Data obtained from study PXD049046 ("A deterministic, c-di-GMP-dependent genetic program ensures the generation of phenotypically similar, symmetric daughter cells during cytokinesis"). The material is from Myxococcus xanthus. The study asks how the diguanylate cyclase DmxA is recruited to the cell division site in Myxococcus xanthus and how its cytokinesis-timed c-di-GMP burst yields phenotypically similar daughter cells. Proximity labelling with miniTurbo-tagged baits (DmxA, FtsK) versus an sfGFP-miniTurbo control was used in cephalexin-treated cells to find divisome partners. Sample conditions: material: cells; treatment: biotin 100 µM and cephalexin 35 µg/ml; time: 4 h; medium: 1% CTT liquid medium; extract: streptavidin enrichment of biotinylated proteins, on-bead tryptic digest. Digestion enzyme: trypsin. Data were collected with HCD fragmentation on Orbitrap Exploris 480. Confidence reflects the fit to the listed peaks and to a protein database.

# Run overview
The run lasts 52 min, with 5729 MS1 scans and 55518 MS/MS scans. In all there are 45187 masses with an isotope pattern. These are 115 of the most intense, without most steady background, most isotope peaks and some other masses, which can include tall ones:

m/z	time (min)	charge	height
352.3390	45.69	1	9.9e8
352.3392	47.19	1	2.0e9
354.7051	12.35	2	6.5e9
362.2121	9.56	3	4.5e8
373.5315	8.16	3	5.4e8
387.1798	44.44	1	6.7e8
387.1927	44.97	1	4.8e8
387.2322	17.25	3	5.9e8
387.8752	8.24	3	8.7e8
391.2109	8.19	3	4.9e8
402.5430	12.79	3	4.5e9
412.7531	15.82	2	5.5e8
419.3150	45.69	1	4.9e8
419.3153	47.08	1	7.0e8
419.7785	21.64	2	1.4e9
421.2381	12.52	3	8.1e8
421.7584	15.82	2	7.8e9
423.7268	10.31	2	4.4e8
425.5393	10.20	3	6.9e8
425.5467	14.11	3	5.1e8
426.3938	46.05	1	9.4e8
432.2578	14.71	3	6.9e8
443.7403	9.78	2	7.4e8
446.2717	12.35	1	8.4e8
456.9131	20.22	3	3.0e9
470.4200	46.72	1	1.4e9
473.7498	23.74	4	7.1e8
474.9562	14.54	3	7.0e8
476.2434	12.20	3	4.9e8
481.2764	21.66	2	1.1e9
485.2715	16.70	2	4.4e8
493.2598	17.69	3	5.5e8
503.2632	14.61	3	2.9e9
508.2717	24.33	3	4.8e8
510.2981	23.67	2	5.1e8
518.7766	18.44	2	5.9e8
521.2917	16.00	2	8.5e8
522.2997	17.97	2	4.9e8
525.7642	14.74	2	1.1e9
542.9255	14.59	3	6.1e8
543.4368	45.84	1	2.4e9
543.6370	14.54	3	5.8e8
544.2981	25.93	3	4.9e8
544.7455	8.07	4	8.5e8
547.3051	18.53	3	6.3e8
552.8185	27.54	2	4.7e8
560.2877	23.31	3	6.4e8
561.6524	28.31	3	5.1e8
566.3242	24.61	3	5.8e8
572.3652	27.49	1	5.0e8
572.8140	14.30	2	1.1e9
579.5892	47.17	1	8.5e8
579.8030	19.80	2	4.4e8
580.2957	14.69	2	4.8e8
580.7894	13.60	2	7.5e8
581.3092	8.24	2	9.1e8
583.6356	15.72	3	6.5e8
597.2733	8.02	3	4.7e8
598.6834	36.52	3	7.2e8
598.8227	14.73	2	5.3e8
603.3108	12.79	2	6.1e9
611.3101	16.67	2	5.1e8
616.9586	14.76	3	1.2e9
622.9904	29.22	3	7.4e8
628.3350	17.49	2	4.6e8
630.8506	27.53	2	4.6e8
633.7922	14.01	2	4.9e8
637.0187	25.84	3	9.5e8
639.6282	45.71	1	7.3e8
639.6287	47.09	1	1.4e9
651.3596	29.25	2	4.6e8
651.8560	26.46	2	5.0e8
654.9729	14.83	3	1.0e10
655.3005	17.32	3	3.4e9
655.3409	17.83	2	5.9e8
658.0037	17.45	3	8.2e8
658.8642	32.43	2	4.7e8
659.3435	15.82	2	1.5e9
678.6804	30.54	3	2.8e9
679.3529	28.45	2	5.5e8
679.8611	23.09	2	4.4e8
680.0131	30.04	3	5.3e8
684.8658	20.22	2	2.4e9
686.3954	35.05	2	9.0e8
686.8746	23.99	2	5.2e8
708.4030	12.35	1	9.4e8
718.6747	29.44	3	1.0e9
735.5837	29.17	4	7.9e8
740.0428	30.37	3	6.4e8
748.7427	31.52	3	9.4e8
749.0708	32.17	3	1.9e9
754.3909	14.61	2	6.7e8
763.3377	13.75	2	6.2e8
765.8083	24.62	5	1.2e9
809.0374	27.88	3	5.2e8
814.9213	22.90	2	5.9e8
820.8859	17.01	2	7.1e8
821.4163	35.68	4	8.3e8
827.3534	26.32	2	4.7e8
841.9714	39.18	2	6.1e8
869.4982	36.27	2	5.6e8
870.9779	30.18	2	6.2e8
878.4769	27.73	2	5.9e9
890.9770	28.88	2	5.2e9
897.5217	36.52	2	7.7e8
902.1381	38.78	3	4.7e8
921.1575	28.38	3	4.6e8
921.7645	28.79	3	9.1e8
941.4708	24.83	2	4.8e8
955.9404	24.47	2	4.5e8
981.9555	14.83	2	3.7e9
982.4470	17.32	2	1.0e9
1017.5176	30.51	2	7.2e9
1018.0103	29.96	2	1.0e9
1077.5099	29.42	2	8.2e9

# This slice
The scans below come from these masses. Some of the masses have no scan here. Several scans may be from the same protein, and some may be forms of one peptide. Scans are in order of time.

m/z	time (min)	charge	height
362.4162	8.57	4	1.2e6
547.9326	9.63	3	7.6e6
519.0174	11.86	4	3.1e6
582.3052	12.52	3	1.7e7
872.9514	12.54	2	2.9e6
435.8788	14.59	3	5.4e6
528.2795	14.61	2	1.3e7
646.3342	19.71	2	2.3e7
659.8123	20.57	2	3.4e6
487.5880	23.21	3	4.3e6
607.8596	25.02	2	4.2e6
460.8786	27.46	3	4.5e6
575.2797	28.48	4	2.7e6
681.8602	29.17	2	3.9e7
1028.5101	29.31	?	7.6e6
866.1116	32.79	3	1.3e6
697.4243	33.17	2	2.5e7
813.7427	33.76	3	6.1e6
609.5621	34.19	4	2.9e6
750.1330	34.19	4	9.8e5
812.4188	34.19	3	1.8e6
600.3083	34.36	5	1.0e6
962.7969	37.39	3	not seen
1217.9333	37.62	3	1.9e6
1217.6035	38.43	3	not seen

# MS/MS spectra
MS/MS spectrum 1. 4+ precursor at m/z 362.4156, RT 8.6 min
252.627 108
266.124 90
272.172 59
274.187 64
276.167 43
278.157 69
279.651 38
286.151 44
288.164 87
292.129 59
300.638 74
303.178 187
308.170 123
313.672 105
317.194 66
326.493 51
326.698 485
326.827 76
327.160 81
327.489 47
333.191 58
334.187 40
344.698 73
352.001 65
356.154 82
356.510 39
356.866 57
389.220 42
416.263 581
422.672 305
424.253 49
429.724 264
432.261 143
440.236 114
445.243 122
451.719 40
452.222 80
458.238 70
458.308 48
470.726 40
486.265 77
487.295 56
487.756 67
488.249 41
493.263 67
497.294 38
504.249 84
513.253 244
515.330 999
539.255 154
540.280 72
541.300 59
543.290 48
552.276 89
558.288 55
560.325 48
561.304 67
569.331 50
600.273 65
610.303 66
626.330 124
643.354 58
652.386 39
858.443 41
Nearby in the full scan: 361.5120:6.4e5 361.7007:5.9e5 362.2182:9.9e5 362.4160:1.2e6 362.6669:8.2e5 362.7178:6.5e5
Plausible peptides:
1. PKYDVDEC[Carbamidomethyl]HQR 99%
Protein: DNA-directed RNA polymerase subunit beta (rpoB, Q1D7U3)
Fragment ions: y2 at 303.178, y3 at 440.236, y4 at 600.273, y4²⁺ at 300.638, y6²⁺ at 422.672, b3 at 389.220, b4 at 504.249, b4²⁺ at 252.627, y2-NH3 at 286.151, y4-NH3²⁺ at 292.129, y5-H2O²⁺ at 356.154

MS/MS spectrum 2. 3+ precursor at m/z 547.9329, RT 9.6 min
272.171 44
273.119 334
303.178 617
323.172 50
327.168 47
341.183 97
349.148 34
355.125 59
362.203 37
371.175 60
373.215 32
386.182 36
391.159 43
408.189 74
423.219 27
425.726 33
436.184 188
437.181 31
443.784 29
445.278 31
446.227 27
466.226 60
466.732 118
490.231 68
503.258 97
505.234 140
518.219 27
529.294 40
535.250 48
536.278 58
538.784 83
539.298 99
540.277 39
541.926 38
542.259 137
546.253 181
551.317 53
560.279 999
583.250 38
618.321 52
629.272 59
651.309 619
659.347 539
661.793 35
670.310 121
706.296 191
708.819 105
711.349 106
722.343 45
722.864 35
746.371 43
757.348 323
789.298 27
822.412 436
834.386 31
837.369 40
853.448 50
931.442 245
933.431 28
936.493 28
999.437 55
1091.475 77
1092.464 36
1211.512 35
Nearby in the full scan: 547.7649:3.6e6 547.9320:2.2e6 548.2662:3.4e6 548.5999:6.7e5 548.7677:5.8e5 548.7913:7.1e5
Plausible peptides:
1. KPDPIC[Carbamidomethyl]PKC[Carbamidomethyl]GADQR 99%
Protein: TIGR02300 family protein (BHS09_28650, A0AAE6G4T8)
Fragment ions: y2 at 303.178, y6 at 706.296, y7 at 834.386, y8 at 931.442, y8²⁺ at 466.226, y9 at 1091.475, y11²⁺ at 651.309, y12²⁺ at 708.819, y13²⁺ at 757.348, y13³⁺ at 505.234, b3 at 341.183, b5 at 551.317, b6 at 711.349, b8 at 936.493, b12²⁺ at 670.310, b3-H2O at 323.172, b12-NH3²⁺ at 661.793, prec-H2O³⁺ at 541.926, prec-NH3³⁺ at 542.259, int(PIC[Carbamidomethyl]) at 371.175, int(PDPIC[Carbamidomethyl]) at 583.250, int(PKC[Carbamidomethyl]GAD) at 629.272

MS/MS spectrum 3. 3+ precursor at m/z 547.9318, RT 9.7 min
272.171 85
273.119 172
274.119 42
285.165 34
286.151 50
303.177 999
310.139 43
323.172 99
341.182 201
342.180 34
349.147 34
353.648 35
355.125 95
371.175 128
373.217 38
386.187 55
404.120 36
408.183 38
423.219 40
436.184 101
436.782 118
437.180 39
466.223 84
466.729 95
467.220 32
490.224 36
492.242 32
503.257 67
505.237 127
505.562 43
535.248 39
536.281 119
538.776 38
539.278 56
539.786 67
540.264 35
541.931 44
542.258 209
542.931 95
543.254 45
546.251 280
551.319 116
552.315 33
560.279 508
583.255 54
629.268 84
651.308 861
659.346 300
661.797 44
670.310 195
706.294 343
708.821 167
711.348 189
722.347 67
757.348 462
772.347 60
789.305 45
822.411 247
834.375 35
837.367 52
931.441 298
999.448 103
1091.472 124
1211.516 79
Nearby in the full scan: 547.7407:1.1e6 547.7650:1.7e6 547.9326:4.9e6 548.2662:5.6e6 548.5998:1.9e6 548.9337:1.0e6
Same precursor as scan 2 and at about the same time. Shared peaks include scan 2's y6, y8, y8²⁺, y9, y11²⁺, y12²⁺, y13²⁺ and y13³⁺.
Plausible peptides:
1. KPDPIC[Carbamidomethyl]PKC[Carbamidomethyl]GADQR 99%
Protein: TIGR02300 family protein (BHS09_28650, A0AAE6G4T8)
Fragment ions: y2 at 303.177, y6 at 706.294, y6²⁺ at 353.648, y8 at 931.441, y8²⁺ at 466.223, y9 at 1091.472, y11²⁺ at 651.308, y12²⁺ at 708.821, y13²⁺ at 757.348, y13³⁺ at 505.237, b3 at 341.182, b5 at 551.319, b6 at 711.348, b12²⁺ at 670.310, y2-H2O at 285.165, y2-NH3 at 286.151, b3-H2O at 323.172, b12-NH3²⁺ at 661.797, prec-H2O³⁺ at 541.931, prec-NH3³⁺ at 542.258, int(PDP) at 310.139, int(PIC[Carbamidomethyl]) at 371.175, int(C[Carbamidomethyl]PK) at 386.187, int(PDPIC[Carbamidomethyl]) at 583.255, int(PKC[Carbamidomethyl]GAD) at 629.268, y8²⁺+i at 466.729

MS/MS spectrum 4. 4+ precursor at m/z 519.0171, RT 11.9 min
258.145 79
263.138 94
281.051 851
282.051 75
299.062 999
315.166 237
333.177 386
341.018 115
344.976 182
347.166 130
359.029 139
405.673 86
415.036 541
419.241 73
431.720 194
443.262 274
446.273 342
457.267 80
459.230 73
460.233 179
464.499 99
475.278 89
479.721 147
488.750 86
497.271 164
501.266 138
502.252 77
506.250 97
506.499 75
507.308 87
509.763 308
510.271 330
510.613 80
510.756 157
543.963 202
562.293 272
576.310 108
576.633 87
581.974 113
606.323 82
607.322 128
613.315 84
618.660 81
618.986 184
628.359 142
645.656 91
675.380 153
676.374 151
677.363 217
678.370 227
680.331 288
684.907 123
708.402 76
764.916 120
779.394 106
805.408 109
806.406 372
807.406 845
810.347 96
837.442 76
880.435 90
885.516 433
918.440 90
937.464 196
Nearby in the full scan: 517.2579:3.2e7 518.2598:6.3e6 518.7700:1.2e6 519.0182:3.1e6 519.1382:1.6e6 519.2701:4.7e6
Plausible peptides:
1. SNQNTC[Carbamidomethyl]LNQKPIISKGDR 99%
Protein: DNA-directed RNA polymerase subunit beta (rpoB, Q1D7U3)
Fragment ions: y3 at 347.166, y5 at 562.293, y6 at 675.380, y8 at 885.516, y8²⁺ at 443.262, y9²⁺ at 507.308, y11²⁺ at 628.359, y11³⁺ at 419.241, y12²⁺ at 684.907, y13²⁺ at 764.916, y14³⁺ at 543.963, y15³⁺ at 581.974

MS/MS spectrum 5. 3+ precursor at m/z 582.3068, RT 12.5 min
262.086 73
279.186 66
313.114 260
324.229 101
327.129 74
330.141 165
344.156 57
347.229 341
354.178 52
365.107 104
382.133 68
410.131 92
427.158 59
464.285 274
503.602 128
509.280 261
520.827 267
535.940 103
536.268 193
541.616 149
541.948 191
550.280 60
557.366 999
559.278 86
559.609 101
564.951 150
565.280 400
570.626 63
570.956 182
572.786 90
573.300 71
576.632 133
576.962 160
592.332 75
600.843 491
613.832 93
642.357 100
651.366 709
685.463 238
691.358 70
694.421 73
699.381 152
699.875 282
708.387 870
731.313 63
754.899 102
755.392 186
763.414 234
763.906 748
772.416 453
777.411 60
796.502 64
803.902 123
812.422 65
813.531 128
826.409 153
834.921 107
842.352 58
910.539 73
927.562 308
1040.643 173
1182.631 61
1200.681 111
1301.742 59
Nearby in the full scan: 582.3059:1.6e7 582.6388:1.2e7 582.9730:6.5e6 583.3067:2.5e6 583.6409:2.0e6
Compared with scan 4, the neutral mass is about 328.14 Da lighter. Moved by the same mass, divided by the ion's charge: scan 4's y8 to 557.366 (y5 here), y8²⁺ to 279.186 (y5²⁺ here), y11²⁺ to 464.285 (y8²⁺ here), y12²⁺ to 520.827 (y9²⁺ here), y13²⁺ to 600.843 (y10²⁺ here).
Plausible peptides:
1. SNQNTC[Carbamidomethyl]LNQKPIISK 99%
Protein: DNA-directed RNA polymerase subunit beta (rpoB, Q1D7U3)
Fragment ions: y3 at 347.229, y5 at 557.366, y5²⁺ at 279.186, y6 at 685.463, y8 at 927.562, y8²⁺ at 464.285, y9 at 1040.643, y9²⁺ at 520.827, y10 at 1200.681, y10²⁺ at 600.843, y11²⁺ at 651.366, y12²⁺ at 708.387, y13²⁺ at 772.416, b3 at 330.141, y8-NH3 at 910.539, y10-NH3²⁺ at 592.332, y11-H2O²⁺ at 642.357, y12-H2O²⁺ at 699.381, y12-NH3²⁺ at 699.875, y13-H2O²⁺ at 763.414, y13-NH3²⁺ at 763.906, b3-NH3 at 313.114, b4-NH3 at 427.158, prec-NH3³⁺ at 576.632, int(TC[Carbamidomethyl]) at 262.086, int(PII) at 324.229, int(QNT) at 344.156, prec-NH3³⁺+i at 576.962

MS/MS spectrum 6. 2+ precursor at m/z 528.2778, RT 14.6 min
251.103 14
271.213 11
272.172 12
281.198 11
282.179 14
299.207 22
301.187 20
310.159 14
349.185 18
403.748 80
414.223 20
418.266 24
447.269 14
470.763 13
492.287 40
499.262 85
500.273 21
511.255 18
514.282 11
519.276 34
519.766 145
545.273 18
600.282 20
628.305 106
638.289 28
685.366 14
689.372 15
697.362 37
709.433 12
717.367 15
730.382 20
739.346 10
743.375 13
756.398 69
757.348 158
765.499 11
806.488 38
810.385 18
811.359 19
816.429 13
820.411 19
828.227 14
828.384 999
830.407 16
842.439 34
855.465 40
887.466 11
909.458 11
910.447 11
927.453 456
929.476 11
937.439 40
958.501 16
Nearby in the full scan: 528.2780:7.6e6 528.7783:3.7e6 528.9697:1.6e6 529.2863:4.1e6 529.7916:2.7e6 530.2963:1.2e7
Plausible peptides:
1. PAK[Biotin]DLGTK 40%
2. other 60%
Protein: TIGR02300 family protein (BHS09_28650, A0AAE6G4T8), if the peptide is right
Fragment ions: y4 at 418.266, y6 at 887.466, y7 at 958.501, b4 at 638.289, b7 at 909.458, prec-H2O²⁺ at 519.276, prec-NH3²⁺ at 519.766

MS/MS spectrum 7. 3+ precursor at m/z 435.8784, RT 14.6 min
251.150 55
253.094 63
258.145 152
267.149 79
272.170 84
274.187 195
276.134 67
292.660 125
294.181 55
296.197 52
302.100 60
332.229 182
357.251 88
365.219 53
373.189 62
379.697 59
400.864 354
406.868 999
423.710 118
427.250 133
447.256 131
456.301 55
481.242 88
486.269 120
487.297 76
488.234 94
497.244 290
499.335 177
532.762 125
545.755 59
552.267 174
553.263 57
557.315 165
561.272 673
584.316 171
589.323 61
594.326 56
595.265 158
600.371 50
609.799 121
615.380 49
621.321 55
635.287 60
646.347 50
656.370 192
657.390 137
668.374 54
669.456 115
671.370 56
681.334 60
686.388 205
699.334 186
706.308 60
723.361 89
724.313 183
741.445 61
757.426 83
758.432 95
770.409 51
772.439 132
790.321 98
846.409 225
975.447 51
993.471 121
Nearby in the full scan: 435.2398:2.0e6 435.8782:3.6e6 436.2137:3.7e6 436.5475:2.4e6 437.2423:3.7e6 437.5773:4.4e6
Plausible peptides:
1. SPGAFFDHDKGK 99%
Protein: DNA-directed RNA polymerase subunit beta (rpoB, Q1D7U3)
Fragment ions: y3 at 332.229, y4 at 447.256, y5 at 584.316, y5²⁺ at 292.660, y6 at 699.334, y7 at 846.409, y7²⁺ at 423.710, y8 at 993.471, y8²⁺ at 497.244, y9²⁺ at 532.762, y10²⁺ at 561.272, y11²⁺ at 609.799, y11³⁺ at 406.868, y6-H2O at 681.334, y8-H2O²⁺ at 488.234, y10-H2O²⁺ at 552.267, int(GAF) at 276.134, int(PGAF) at 373.189, int(PGAFFD) at 635.287

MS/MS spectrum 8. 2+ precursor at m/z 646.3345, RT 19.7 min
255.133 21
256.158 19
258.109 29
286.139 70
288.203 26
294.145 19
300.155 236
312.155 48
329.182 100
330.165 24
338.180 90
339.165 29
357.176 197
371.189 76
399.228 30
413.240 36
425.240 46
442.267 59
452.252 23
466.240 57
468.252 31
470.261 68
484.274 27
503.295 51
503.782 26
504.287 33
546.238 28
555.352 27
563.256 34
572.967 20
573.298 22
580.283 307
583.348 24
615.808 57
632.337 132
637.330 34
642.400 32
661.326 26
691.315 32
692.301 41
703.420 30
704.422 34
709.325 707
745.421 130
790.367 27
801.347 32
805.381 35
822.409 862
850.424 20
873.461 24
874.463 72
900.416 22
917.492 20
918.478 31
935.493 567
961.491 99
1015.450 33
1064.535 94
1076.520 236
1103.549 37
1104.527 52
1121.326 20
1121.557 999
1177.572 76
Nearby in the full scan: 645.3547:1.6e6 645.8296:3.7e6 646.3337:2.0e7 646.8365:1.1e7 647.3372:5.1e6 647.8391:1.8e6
Plausible peptides:
1. AVGELLENQYR 99%
Protein: DNA-directed RNA polymerase subunit beta (rpoB, Q1D7U3)
Fragment ions: y2 at 338.180, y3 at 466.240, y4 at 580.283, y5 at 709.325, y6 at 822.409, y7 at 935.493, y7²⁺ at 468.252, y8 at 1064.535, y9 at 1121.557, b4 at 357.176, b5 at 470.261, b6 at 583.348, y4-NH3 at 563.256, y5-H2O at 691.315, y5-NH3 at 692.301, y6-NH3 at 805.381, y9-H2O at 1103.549, y9-NH3 at 1104.527, b4-H2O at 339.165, b5-H2O at 452.252, a4 at 329.182, a5 at 442.267, a6 at 555.352, prec-H2O²⁺ at 637.330, int(VGE) at 286.139, int(GEL) at 300.155, int(GELL) at 413.240

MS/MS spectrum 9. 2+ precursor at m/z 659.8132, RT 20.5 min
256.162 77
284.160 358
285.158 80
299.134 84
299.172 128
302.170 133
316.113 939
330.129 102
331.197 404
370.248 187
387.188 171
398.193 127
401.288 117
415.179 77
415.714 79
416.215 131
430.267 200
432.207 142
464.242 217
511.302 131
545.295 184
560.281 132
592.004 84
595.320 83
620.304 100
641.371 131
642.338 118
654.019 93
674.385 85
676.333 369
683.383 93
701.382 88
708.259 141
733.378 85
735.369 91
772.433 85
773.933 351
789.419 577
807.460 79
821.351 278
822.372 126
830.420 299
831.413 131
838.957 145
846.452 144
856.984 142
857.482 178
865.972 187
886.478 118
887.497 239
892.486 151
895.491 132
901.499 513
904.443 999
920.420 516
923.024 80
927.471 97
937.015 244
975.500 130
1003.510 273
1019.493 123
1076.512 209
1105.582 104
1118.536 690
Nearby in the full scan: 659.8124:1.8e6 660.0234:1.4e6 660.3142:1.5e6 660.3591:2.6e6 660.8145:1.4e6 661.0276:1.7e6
Plausible peptides:
1. AEDVDLMDVSPK 99%
Protein: DNA-directed RNA polymerase subunit beta (rpoB, Q1D7U3)
Fragment ions: y3 at 331.197, y4 at 430.267, y5 at 545.295, y6 at 676.333, y7 at 789.419, y8 at 904.443, y9 at 1003.510, y10 at 1118.536, b3 at 316.113, b4 at 415.179, a4 at 387.188, int(VSP) at 284.160, int(DVD) at 330.129

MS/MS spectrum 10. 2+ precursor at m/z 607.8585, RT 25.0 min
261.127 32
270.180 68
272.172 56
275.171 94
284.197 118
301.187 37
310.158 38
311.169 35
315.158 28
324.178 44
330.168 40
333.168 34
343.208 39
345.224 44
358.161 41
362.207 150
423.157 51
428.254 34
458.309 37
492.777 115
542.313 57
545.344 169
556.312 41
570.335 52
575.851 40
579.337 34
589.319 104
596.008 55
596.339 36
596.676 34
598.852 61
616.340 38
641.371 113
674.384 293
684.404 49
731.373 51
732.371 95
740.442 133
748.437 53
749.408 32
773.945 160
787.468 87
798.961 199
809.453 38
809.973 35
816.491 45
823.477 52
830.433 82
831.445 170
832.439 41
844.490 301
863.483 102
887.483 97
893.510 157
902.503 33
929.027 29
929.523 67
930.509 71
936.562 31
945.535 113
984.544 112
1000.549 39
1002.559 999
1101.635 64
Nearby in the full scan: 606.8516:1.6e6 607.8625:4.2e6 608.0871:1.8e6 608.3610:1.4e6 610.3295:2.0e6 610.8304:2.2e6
Plausible peptides:
1. LVGTGIESIVAR 99%
Protein: DNA-directed RNA polymerase subunit beta (rpoB, Q1D7U3)
Fragment ions: y3 at 345.224, y4 at 458.309, y5 at 545.344, y6 at 674.384, y7 at 787.468, y8 at 844.490, y9 at 945.535, y10 at 1002.559, y11 at 1101.635, b3 at 270.180, b5 at 428.254, y10-H2O at 984.544, y10-H2O²⁺ at 492.777, y11-H2O²⁺ at 542.313, prec-H2O²⁺ at 598.852, int(IVA) at 284.197, int(IES) at 330.168

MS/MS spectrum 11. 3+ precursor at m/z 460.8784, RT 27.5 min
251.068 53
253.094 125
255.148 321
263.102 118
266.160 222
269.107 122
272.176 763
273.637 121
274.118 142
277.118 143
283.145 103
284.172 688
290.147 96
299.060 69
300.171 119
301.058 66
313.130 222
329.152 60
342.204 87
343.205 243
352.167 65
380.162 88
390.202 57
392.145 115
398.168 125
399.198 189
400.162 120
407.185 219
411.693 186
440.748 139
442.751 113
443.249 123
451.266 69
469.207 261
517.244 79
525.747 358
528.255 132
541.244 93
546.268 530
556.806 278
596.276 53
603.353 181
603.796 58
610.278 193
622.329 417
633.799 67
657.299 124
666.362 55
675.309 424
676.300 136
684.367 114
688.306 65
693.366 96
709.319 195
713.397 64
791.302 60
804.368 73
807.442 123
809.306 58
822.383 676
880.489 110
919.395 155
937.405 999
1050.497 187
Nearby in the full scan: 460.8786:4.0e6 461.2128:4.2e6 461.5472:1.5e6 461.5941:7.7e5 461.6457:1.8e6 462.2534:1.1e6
Plausible peptides:
1. GSWIDFEFDHK 99%
Protein: DNA-directed RNA polymerase subunit beta (rpoB, Q1D7U3)
Fragment ions: y2 at 284.172, y3 at 399.198, y4 at 546.268, y4²⁺ at 273.637, y5 at 675.309, y6 at 822.383, y6²⁺ at 411.693, y7 at 937.405, y7²⁺ at 469.207, y8 at 1050.497, y8²⁺ at 525.747, y2-H2O at 266.160, y4-H2O at 528.255, y5-H2O at 657.299, y5-H2O²⁺ at 329.152, y6-H2O at 804.368, y7-H2O at 919.395, y9-NH3²⁺ at 610.278, b3-H2O at 313.130, b5-H2O at 541.244, b6-H2O at 688.306, int(DH) at 253.094, int(DF) at 263.102, int(WI-CO) at 272.176, int(SW) at 274.118, int(FE) at 277.118, int(WI) at 300.171, int(DFE) at 392.145, int(FDH) at 400.162

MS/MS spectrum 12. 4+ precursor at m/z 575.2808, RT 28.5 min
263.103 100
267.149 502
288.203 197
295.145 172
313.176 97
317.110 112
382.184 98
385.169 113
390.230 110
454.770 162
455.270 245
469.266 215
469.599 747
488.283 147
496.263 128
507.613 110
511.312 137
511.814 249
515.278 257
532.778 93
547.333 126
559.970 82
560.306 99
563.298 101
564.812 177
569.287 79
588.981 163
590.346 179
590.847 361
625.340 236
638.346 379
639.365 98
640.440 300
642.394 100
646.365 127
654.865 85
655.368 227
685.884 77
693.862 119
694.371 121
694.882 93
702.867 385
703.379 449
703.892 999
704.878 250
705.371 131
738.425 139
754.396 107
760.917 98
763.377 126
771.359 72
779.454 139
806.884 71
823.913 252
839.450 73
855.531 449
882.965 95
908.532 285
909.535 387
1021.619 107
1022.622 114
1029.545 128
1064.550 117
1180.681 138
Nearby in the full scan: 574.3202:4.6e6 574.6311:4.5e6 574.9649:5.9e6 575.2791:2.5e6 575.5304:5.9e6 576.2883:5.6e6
Plausible peptides:
1. DFNETSSLEFVSYHLERPK 90%
Protein: DNA-directed RNA polymerase subunit beta (rpoB, Q1D7U3)
Fragment ions: y5 at 642.394, y6 at 779.454, y6²⁺ at 390.230, y8 at 1029.545, y8²⁺ at 515.278, y9²⁺ at 564.812, y10²⁺ at 638.346, y11²⁺ at 702.867, b2 at 263.103, y11-H2O²⁺ at 693.862
Further peaks fit a co-eluting peptide: SDNPESAIGLLHAELR (3+), giving y2 at 288.203, b3 at 317.110, y4 at 488.283, y5 at 625.340, y6 at 738.425, y8 at 908.532, y9 at 1021.619

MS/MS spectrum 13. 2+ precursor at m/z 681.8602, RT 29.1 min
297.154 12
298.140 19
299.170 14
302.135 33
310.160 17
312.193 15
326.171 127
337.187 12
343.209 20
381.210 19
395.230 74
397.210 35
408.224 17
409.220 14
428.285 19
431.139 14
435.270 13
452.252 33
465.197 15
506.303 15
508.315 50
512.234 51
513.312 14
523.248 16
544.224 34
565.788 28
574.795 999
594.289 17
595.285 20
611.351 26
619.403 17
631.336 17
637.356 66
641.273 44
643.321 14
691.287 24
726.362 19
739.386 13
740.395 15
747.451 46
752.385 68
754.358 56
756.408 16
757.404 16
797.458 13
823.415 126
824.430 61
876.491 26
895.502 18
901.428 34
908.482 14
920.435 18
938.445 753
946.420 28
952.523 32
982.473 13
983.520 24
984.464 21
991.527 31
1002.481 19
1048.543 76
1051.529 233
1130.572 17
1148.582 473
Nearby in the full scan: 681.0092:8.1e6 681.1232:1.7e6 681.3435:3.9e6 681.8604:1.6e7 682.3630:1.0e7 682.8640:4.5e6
Plausible peptides:
1. TLPIDADELFTK 99%
Protein: DNA-directed RNA polymerase subunit beta (rpoB, Q1D7U3)
Fragment ions: y3 at 395.230, y4 at 508.315, y5 at 637.356, y6 at 752.385, y7 at 823.415, y8 at 938.445, y9 at 1051.529, y10 at 1148.582, y10²⁺ at 574.795, y11²⁺ at 631.336, b3 at 312.193, b7 at 726.362, y8-H2O at 920.435, y10-H2O at 1130.572, y10-H2O²⁺ at 565.788, int(PID) at 326.171, int(PIDA) at 397.210, int(DADE) at 431.139, int(PIDAD) at 512.234, int(PIDADE) at 641.273

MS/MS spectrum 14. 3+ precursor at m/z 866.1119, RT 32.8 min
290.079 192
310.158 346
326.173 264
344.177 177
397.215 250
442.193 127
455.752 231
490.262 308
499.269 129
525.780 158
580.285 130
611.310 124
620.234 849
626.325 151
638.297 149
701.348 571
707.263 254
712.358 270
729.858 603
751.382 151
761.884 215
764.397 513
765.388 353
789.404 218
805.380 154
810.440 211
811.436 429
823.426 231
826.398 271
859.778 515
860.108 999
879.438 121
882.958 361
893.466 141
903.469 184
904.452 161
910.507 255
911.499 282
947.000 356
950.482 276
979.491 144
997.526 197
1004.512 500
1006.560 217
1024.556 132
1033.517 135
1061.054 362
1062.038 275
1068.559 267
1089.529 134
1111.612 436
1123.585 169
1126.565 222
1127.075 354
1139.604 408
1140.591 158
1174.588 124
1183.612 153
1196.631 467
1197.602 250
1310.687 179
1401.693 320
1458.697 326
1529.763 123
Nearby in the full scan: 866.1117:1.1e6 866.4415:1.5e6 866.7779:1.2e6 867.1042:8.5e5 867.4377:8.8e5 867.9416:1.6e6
Plausible peptides:
1. ETLMLDKLETPEQSIMEIYRR with an M+1 precursor 90%
Protein: DNA-directed RNA polymerase subunit beta (rpoB, Q1D7U3)
Fragment ions: y12²⁺ at 761.884, y13²⁺ at 826.398, y14²⁺ at 882.958, y15²⁺ at 947.000, y16²⁺ at 1004.512, y17²⁺ at 1061.054, y18²⁺ at 1126.565, y18³⁺ at 751.382, b3 at 344.177, b10 at 1174.588, y8-NH3²⁺ at 525.780, b3-H2O at 326.173, prec-H2O³⁺ at 859.778, prec-NH3³⁺ at 860.108, int(PEQS) at 442.193, y18²⁺+i at 1127.075

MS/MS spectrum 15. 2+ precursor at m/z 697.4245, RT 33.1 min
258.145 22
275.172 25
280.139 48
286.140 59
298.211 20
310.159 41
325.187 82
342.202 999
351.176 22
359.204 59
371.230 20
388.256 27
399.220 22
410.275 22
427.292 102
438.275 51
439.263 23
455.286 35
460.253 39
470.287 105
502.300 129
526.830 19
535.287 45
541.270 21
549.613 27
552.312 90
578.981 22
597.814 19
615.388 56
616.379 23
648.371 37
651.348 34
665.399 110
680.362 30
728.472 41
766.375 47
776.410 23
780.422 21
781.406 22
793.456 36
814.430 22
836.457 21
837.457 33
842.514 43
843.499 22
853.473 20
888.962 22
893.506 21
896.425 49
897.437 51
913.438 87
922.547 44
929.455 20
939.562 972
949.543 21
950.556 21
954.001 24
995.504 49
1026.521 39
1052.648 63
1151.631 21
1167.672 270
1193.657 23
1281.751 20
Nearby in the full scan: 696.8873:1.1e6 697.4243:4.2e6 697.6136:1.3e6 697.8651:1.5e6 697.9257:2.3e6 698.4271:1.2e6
Plausible peptides:
1. IIDIPNLINIQK 99%
Protein: DNA-directed RNA polymerase subunit beta (rpoB, Q1D7U3)
Fragment ions: y2 at 275.172, y3 at 388.256, y4 at 502.300, y5 at 615.388, y6 at 728.472, y7 at 842.514, y8 at 939.562, y8²⁺ at 470.287, y9 at 1052.648, y9²⁺ at 526.830, y10 at 1167.672, b3 at 342.202, b4 at 455.286, y2-NH3 at 258.145, y3-NH3 at 371.230, y8-NH3 at 922.547, b6-H2O at 648.371, a4 at 427.292, int(IPN) at 325.187, int(IPNL) at 438.275, int(PNLIN) at 552.312, int(PNLINI) at 665.399
Further peaks fit a co-eluting peptide: AAHAAGLTHHNIKPENVLFDVYGNAK (4+), giving b3 at 280.139, b4 at 351.176, y6 at 651.348, y7 at 766.375, y8 at 913.438, y9 at 1026.521

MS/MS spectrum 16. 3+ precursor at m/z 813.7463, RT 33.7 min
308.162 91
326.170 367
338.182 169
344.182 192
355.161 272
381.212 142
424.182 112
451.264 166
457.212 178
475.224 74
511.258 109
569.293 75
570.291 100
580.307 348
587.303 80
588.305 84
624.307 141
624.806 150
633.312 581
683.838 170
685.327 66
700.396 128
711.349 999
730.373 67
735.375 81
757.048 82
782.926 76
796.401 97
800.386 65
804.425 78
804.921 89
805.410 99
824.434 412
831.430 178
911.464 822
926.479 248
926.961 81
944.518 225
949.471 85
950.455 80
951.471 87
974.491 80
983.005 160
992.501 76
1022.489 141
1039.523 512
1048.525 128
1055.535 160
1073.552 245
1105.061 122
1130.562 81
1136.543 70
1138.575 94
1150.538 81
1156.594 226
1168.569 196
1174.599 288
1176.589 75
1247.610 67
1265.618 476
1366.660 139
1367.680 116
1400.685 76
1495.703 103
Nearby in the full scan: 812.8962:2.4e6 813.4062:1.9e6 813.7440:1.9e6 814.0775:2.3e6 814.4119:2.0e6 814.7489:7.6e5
Plausible peptides:
1. ETLMLDKLETPEQSIMEIYR 99%
Protein: DNA-directed RNA polymerase subunit beta (rpoB, Q1D7U3)
Fragment ions: y2 at 338.182, y3 at 451.264, y4 at 580.307, y5 at 711.349, y6 at 824.434, y7 at 911.464, y8 at 1039.523, y9 at 1168.569, y10 at 1265.618, y10²⁺ at 633.312, y11 at 1366.660, y11²⁺ at 683.838, y12 at 1495.703, y16²⁺ at 983.005, y17²⁺ at 1048.525, y18²⁺ at 1105.061, b3 at 344.182, b4 at 475.224, b5 at 588.305, b7 at 831.430, b8 at 944.518, b9 at 1073.552, b10 at 1174.599, b12 at 1400.685, y8-NH3 at 1022.489, y8-H2O²⁺ at 511.258, y9-H2O at 1150.538, y10-H2O at 1247.610, y10-H2O²⁺ at 624.307, y10-NH3²⁺ at 624.806, y16-NH3²⁺ at 974.491, b3-H2O at 326.170, b4-H2O at 457.212, b5-H2O at 570.291, b6-H2O at 685.327, b9-H2O at 1055.535, b10-H2O at 1156.594, int(PEQ) at 355.161

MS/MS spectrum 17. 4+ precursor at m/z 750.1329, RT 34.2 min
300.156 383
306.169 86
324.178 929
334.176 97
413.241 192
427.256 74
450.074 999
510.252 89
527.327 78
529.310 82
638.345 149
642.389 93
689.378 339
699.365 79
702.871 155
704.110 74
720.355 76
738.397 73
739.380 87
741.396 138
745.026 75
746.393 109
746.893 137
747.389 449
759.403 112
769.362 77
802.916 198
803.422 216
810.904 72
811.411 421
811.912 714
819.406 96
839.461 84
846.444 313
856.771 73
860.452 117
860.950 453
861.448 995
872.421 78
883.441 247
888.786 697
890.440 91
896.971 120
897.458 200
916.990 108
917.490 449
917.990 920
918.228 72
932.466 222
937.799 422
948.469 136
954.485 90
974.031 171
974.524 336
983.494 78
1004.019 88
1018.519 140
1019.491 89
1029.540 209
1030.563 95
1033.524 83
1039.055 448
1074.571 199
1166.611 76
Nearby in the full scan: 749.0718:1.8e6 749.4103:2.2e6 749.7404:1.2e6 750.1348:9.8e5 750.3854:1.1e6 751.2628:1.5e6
Relative to scan 12, this peptide measures about 699.41 Da heavier. The peaks in common include scan 12's y5, y8, y10²⁺ and y11²⁺.
Plausible peptides:
1. SVFPIRDFNETSSLEFVSYHLERPK 99%
Protein: DNA-directed RNA polymerase subunit beta (rpoB, Q1D7U3)
Fragment ions: y4 at 529.310, y5 at 642.389, y8 at 1029.540, y10²⁺ at 638.345, y11²⁺ at 702.871, y12²⁺ at 759.403, y13²⁺ at 802.916, y14²⁺ at 846.444, y15²⁺ at 896.971, y17²⁺ at 1018.519, y22³⁺ at 888.786, y23³⁺ at 937.799, b3 at 334.176, b18-H2O²⁺ at 1019.491, y13²⁺+i at 803.422

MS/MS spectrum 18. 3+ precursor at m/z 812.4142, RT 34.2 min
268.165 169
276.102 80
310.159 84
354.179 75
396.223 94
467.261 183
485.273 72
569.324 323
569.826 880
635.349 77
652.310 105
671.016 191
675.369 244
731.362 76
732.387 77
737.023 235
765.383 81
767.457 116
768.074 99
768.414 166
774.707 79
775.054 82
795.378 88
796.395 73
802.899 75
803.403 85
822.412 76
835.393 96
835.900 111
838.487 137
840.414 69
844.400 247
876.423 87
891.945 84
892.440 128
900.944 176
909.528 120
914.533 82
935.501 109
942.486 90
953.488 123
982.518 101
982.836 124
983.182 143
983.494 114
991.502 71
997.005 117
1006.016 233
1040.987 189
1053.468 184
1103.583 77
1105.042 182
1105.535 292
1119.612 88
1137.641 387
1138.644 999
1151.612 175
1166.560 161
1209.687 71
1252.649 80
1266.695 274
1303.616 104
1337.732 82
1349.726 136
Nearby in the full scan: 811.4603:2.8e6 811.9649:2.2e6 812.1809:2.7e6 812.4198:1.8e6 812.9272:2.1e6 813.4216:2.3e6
Plausible peptides:
1. ILKDDVFTSIHIEEFEC[Carbamidomethyl]IAR 90%
Protein: DNA-directed RNA polymerase subunit beta (rpoB, Q1D7U3)
Fragment ions: y6 at 795.378, y8 at 1053.468, y9 at 1166.560, y10 at 1303.616, y10²⁺ at 652.310, y13²⁺ at 802.899, y14²⁺ at 876.423, y17²⁺ at 1040.987, y18²⁺ at 1105.042, y18³⁺ at 737.023, b11²⁺ at 635.349, b11-NH3 at 1252.649, y13²⁺+i at 803.403, y18²⁺+i at 1105.535
Further peaks fit a co-eluting peptide: AIDGFEAELPPM[Oxidation]THFILPGGTQAASALHLAR (4+), giving y7 at 767.457, y8 at 838.487, y9 at 909.528, y11 at 1138.644, y14 at 1349.726

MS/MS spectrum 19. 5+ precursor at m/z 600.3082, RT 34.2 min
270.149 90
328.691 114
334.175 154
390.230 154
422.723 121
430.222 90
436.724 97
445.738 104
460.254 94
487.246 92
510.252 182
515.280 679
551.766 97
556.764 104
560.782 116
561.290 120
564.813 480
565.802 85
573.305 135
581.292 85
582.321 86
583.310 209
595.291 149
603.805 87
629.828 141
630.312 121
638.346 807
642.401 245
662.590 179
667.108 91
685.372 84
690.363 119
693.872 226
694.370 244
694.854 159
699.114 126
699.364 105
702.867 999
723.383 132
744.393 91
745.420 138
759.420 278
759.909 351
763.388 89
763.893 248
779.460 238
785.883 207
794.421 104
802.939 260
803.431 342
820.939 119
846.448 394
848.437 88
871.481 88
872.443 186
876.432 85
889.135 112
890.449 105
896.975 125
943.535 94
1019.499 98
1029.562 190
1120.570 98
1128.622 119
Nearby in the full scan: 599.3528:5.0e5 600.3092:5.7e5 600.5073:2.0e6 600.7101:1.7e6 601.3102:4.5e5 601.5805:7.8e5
The same neutral mass as scan 17, at another charge and at about the same time. Recurring here: scan 17's b3, y5, y8, y10²⁺, y11²⁺, y12²⁺, y14²⁺ and y15²⁺.
Plausible peptides:
1. SVFPIRDFNETSSLEFVSYHLERPK 90%
Protein: DNA-directed RNA polymerase subunit beta (rpoB, Q1D7U3)
Fragment ions: y5 at 642.401, y6 at 779.460, y6²⁺ at 390.230, y8 at 1029.562, y8²⁺ at 515.280, y9 at 1128.622, y9²⁺ at 564.813, y10²⁺ at 638.346, y11²⁺ at 702.867, y12²⁺ at 759.420, y13²⁺ at 802.939, y14²⁺ at 846.448, y15²⁺ at 896.975, b3 at 334.175, y10-NH3²⁺ at 629.828, y11-H2O²⁺ at 693.872, y11-NH3²⁺ at 694.370, y13-NH3²⁺ at 794.421, b18-H2O²⁺ at 1019.499

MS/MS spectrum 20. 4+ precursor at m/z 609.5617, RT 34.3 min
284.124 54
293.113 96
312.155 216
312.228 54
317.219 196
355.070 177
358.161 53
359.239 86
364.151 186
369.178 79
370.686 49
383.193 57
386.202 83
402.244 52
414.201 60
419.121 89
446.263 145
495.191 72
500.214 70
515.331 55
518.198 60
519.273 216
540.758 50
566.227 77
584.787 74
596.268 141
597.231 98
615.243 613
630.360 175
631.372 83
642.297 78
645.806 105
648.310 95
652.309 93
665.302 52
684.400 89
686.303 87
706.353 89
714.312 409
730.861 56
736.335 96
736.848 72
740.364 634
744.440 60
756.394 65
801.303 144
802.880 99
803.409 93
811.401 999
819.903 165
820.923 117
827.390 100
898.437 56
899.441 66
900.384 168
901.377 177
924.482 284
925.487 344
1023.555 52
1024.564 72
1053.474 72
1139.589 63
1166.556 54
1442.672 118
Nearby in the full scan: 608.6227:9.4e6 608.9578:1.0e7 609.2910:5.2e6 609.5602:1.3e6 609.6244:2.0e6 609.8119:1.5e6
The same neutral mass as scan 18, in a different charge state and at about the same time. Recurring here: scan 18's y8, y9, y10²⁺ and y13²⁺.
Plausible peptides:
1. ILKDDVFTSIHIEEFEC[Carbamidomethyl]IAR 90%
Protein: DNA-directed RNA polymerase subunit beta (rpoB, Q1D7U3)
Fragment ions: y3 at 359.239, y4 at 519.273, y5 at 648.310, y8 at 1053.474, y9 at 1166.556, y10²⁺ at 652.309, y13²⁺ at 802.880, b6 at 684.400, b13²⁺ at 756.394, b14²⁺ at 820.923
Further peaks fit a co-eluting peptide: GEPVDGMDVLAMYEAVK (3+), giving b3 at 284.124, y3 at 317.219, b4 at 383.193, y4 at 446.263, y6 at 740.364, b8 at 801.303, y7 at 811.401, y8 at 924.482, y9 at 1023.555

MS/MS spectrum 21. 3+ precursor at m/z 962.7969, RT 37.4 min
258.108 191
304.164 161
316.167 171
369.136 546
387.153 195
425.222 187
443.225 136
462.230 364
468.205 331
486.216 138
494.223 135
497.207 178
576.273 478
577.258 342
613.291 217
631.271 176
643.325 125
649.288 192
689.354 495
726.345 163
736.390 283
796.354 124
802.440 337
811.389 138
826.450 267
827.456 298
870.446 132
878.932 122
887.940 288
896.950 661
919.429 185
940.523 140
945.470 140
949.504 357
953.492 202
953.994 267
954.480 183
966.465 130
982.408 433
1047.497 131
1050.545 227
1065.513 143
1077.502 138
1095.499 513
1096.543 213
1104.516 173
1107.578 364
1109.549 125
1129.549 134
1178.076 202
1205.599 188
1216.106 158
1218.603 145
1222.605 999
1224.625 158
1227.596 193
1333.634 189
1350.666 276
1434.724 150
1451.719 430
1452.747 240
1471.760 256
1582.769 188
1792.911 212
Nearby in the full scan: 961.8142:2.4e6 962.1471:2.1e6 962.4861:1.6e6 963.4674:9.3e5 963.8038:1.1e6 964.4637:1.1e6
Plausible peptides:
1. EQEVYFGEIPLMTQNGTFIINGTER 90%
Protein: DNA-directed RNA polymerase subunit beta (rpoB, Q1D7U3)
Fragment ions: y2 at 304.164, y4 at 462.230, y5 at 576.273, y6 at 689.354, y7 at 802.440, y8 at 949.504, y9 at 1050.545, y10 at 1107.578, b2 at 258.108, b3 at 387.153, b4 at 486.216, b5 at 649.288, b6 at 796.354, b8 at 982.408, b9 at 1095.499, y16-NH3²⁺ at 887.940, b3-H2O at 369.136, b4-H2O at 468.205, b5-H2O at 631.271, b9-H2O at 1077.502

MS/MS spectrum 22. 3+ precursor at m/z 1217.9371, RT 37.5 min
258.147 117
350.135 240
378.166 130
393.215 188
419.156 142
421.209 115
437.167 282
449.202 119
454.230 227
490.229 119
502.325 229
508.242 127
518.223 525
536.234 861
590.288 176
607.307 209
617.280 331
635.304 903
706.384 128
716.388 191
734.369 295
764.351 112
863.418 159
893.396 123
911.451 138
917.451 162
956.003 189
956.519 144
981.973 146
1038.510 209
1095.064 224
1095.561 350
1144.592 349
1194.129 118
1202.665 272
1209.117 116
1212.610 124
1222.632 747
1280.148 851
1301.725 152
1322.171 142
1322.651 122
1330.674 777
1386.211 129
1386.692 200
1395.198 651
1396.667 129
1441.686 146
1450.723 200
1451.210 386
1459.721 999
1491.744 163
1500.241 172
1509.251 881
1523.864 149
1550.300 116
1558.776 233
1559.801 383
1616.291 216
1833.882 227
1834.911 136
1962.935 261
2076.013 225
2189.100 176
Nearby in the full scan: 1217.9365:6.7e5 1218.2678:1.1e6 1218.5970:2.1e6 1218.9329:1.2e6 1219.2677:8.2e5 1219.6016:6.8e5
Plausible peptides:
1. VSAYDVVEETN[Deamidated]GVVLLEC[Carbamidomethyl]NEEVTQEKVDELLK 99%
Protein: DNA-directed RNA polymerase subunit beta (rpoB, Q1D7U3)
Fragment ions: y4 at 502.325, y10 at 1202.665, y11 at 1301.725, y13 at 1559.801, y15 at 1833.882, y15²⁺ at 917.451, y16 at 1962.935, y16²⁺ at 981.973, y17 at 2076.013, y17²⁺ at 1038.510, y18 at 2189.100, y18²⁺ at 1095.064, y19²⁺ at 1144.592, y20²⁺ at 1194.129, y21²⁺ at 1222.632, y22²⁺ at 1280.148, y23²⁺ at 1330.674, y24²⁺ at 1395.198, y25²⁺ at 1459.721, y26²⁺ at 1509.251, y27²⁺ at 1558.776, y28²⁺ at 1616.291, b3 at 258.147, b4 at 421.209, b5 at 536.234, b6 at 635.304, b7 at 734.369, b8 at 863.418, y8-NH3 at 956.519, y23-NH3²⁺ at 1322.171, y24-H2O²⁺ at 1386.211, y24-NH3²⁺ at 1386.692, y25-H2O²⁺ at 1450.723, y25-NH3²⁺ at 1451.210, y26-H2O²⁺ at 1500.241, b5-H2O at 518.223, a4 at 393.215, a5 at 508.242, a6 at 607.307, int(AYD) at 350.135, int(YDV) at 378.166, int(SAYD) at 437.167, int(AYDV) at 449.202, y18²⁺+i at 1095.561

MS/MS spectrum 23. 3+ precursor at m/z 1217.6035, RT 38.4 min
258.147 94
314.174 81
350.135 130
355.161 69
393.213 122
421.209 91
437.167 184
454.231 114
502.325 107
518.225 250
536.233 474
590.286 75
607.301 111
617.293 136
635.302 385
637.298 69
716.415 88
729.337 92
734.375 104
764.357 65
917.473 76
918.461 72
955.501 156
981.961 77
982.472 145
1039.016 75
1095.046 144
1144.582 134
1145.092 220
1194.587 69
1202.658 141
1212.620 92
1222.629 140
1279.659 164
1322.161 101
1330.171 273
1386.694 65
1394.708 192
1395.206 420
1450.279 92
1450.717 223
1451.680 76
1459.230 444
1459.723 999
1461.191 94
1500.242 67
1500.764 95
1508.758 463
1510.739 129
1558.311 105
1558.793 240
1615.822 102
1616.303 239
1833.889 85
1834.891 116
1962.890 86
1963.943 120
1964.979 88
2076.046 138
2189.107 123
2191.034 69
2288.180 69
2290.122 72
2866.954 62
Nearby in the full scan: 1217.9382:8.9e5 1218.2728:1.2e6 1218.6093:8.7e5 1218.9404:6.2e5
Against scan 22, the neutral mass is about 1.00 Da lighter. The peaks in common include that scan's y10, y15, y16²⁺, y17, y18, y18²⁺, y19²⁺ and y21²⁺. Moved by the same mass, divided by the ion's charge: that scan's y22²⁺ to 1279.659, y23²⁺ to 1330.171, y24²⁺ to 1394.708, y25²⁺ to 1459.230, y26²⁺ to 1508.758.
Plausible peptides:
1. VSAYDVVEETNGVVLLEC[Carbamidomethyl]NEEVTQEKVDELLK 99%
Protein: DNA-directed RNA polymerase subunit beta (rpoB, Q1D7U3)
Fragment ions: y4 at 502.325, y6 at 716.415, y10 at 1202.658, y15 at 1833.889, y16²⁺ at 981.961, y17 at 2076.046, y18 at 2189.107, y18²⁺ at 1095.046, y19 at 2288.180, y19²⁺ at 1144.582, y21²⁺ at 1222.629, y22²⁺ at 1279.659, y23²⁺ at 1330.171, y24²⁺ at 1394.708, y25²⁺ at 1459.230, y26²⁺ at 1508.758, y27²⁺ at 1558.311, y28²⁺ at 1615.822, b3 at 258.147, b4 at 421.209, b5 at 536.233, b6 at 635.302, b7 at 734.375, y25-NH3²⁺ at 1450.717, y26-NH3²⁺ at 1500.242, b5-H2O at 518.225, b6-H2O at 617.293, b15-NH3 at 1558.793, a4 at 393.213, int(DVV) at 314.174, int(AYD) at 350.135, int(SAYD) at 437.167, y19²⁺+i at 1145.092, y24²⁺+i at 1395.206, y25²⁺+i at 1459.723, y15+i at 1834.891

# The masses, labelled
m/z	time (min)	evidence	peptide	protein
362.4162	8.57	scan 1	PKYDVDEC[Carbamidomethyl]HQR	rpoB
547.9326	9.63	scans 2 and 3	KPDPIC[Carbamidomethyl]PKC[Carbamidomethyl]GADQR	TIGR02300 family protein (A0AAE6G4T8)
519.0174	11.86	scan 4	SNQNTC[Carbamidomethyl]LNQKPIISKGDR	rpoB
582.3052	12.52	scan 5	SNQNTC[Carbamidomethyl]LNQKPIISK	rpoB
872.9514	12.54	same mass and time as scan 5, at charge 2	SNQNTC[Carbamidomethyl]LNQKPIISK	rpoB
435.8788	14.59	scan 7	SPGAFFDHDKGK	rpoB
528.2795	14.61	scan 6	PAK[Biotin]DLGTK (only a guess)	TIGR02300 family protein (A0AAE6G4T8), if the peptide is right
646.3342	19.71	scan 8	AVGELLENQYR	rpoB
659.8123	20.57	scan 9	AEDVDLMDVSPK	rpoB
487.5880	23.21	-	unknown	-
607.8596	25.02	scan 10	LVGTGIESIVAR	rpoB
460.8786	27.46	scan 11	GSWIDFEFDHK	rpoB
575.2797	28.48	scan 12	DFNETSSLEFVSYHLERPK	rpoB
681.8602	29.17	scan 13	TLPIDADELFTK	rpoB
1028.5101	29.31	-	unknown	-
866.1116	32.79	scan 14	ETLMLDKLETPEQSIMEIYRR with an M+1 precursor	rpoB
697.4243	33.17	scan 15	IIDIPNLINIQK	rpoB
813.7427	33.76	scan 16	ETLMLDKLETPEQSIMEIYR	rpoB
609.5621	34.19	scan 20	ILKDDVFTSIHIEEFEC[Carbamidomethyl]IAR	rpoB
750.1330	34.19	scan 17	SVFPIRDFNETSSLEFVSYHLERPK	rpoB
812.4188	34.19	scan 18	ILKDDVFTSIHIEEFEC[Carbamidomethyl]IAR	rpoB
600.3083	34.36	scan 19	SVFPIRDFNETSSLEFVSYHLERPK	rpoB
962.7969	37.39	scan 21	EQEVYFGEIPLMTQNGTFIINGTER	rpoB
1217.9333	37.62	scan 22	VSAYDVVEETN[Deamidated]GVVLLEC[Carbamidomethyl]NEEVTQEKVDELLK	rpoB
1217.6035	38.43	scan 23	VSAYDVVEETNGVVLLEC[Carbamidomethyl]NEEVTQEKVDELLK	rpoB

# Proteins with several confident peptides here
- Scans 1, 4, 5, 7, 8, 9, 10, 11, 12, 13, 14, 15, 16, 17, 18, 19, 20, 21, 22 and 23: 17 peptides of DNA-directed RNA polymerase subunit beta (rpoB, Q1D7U3). These scans cover residues 21-32, 59-92, 125-149, 158-169, 187-197, 306-349, 371-391, 477-487, 669-680, 721-732, 782-799 and 845-864 of its 1408 residues.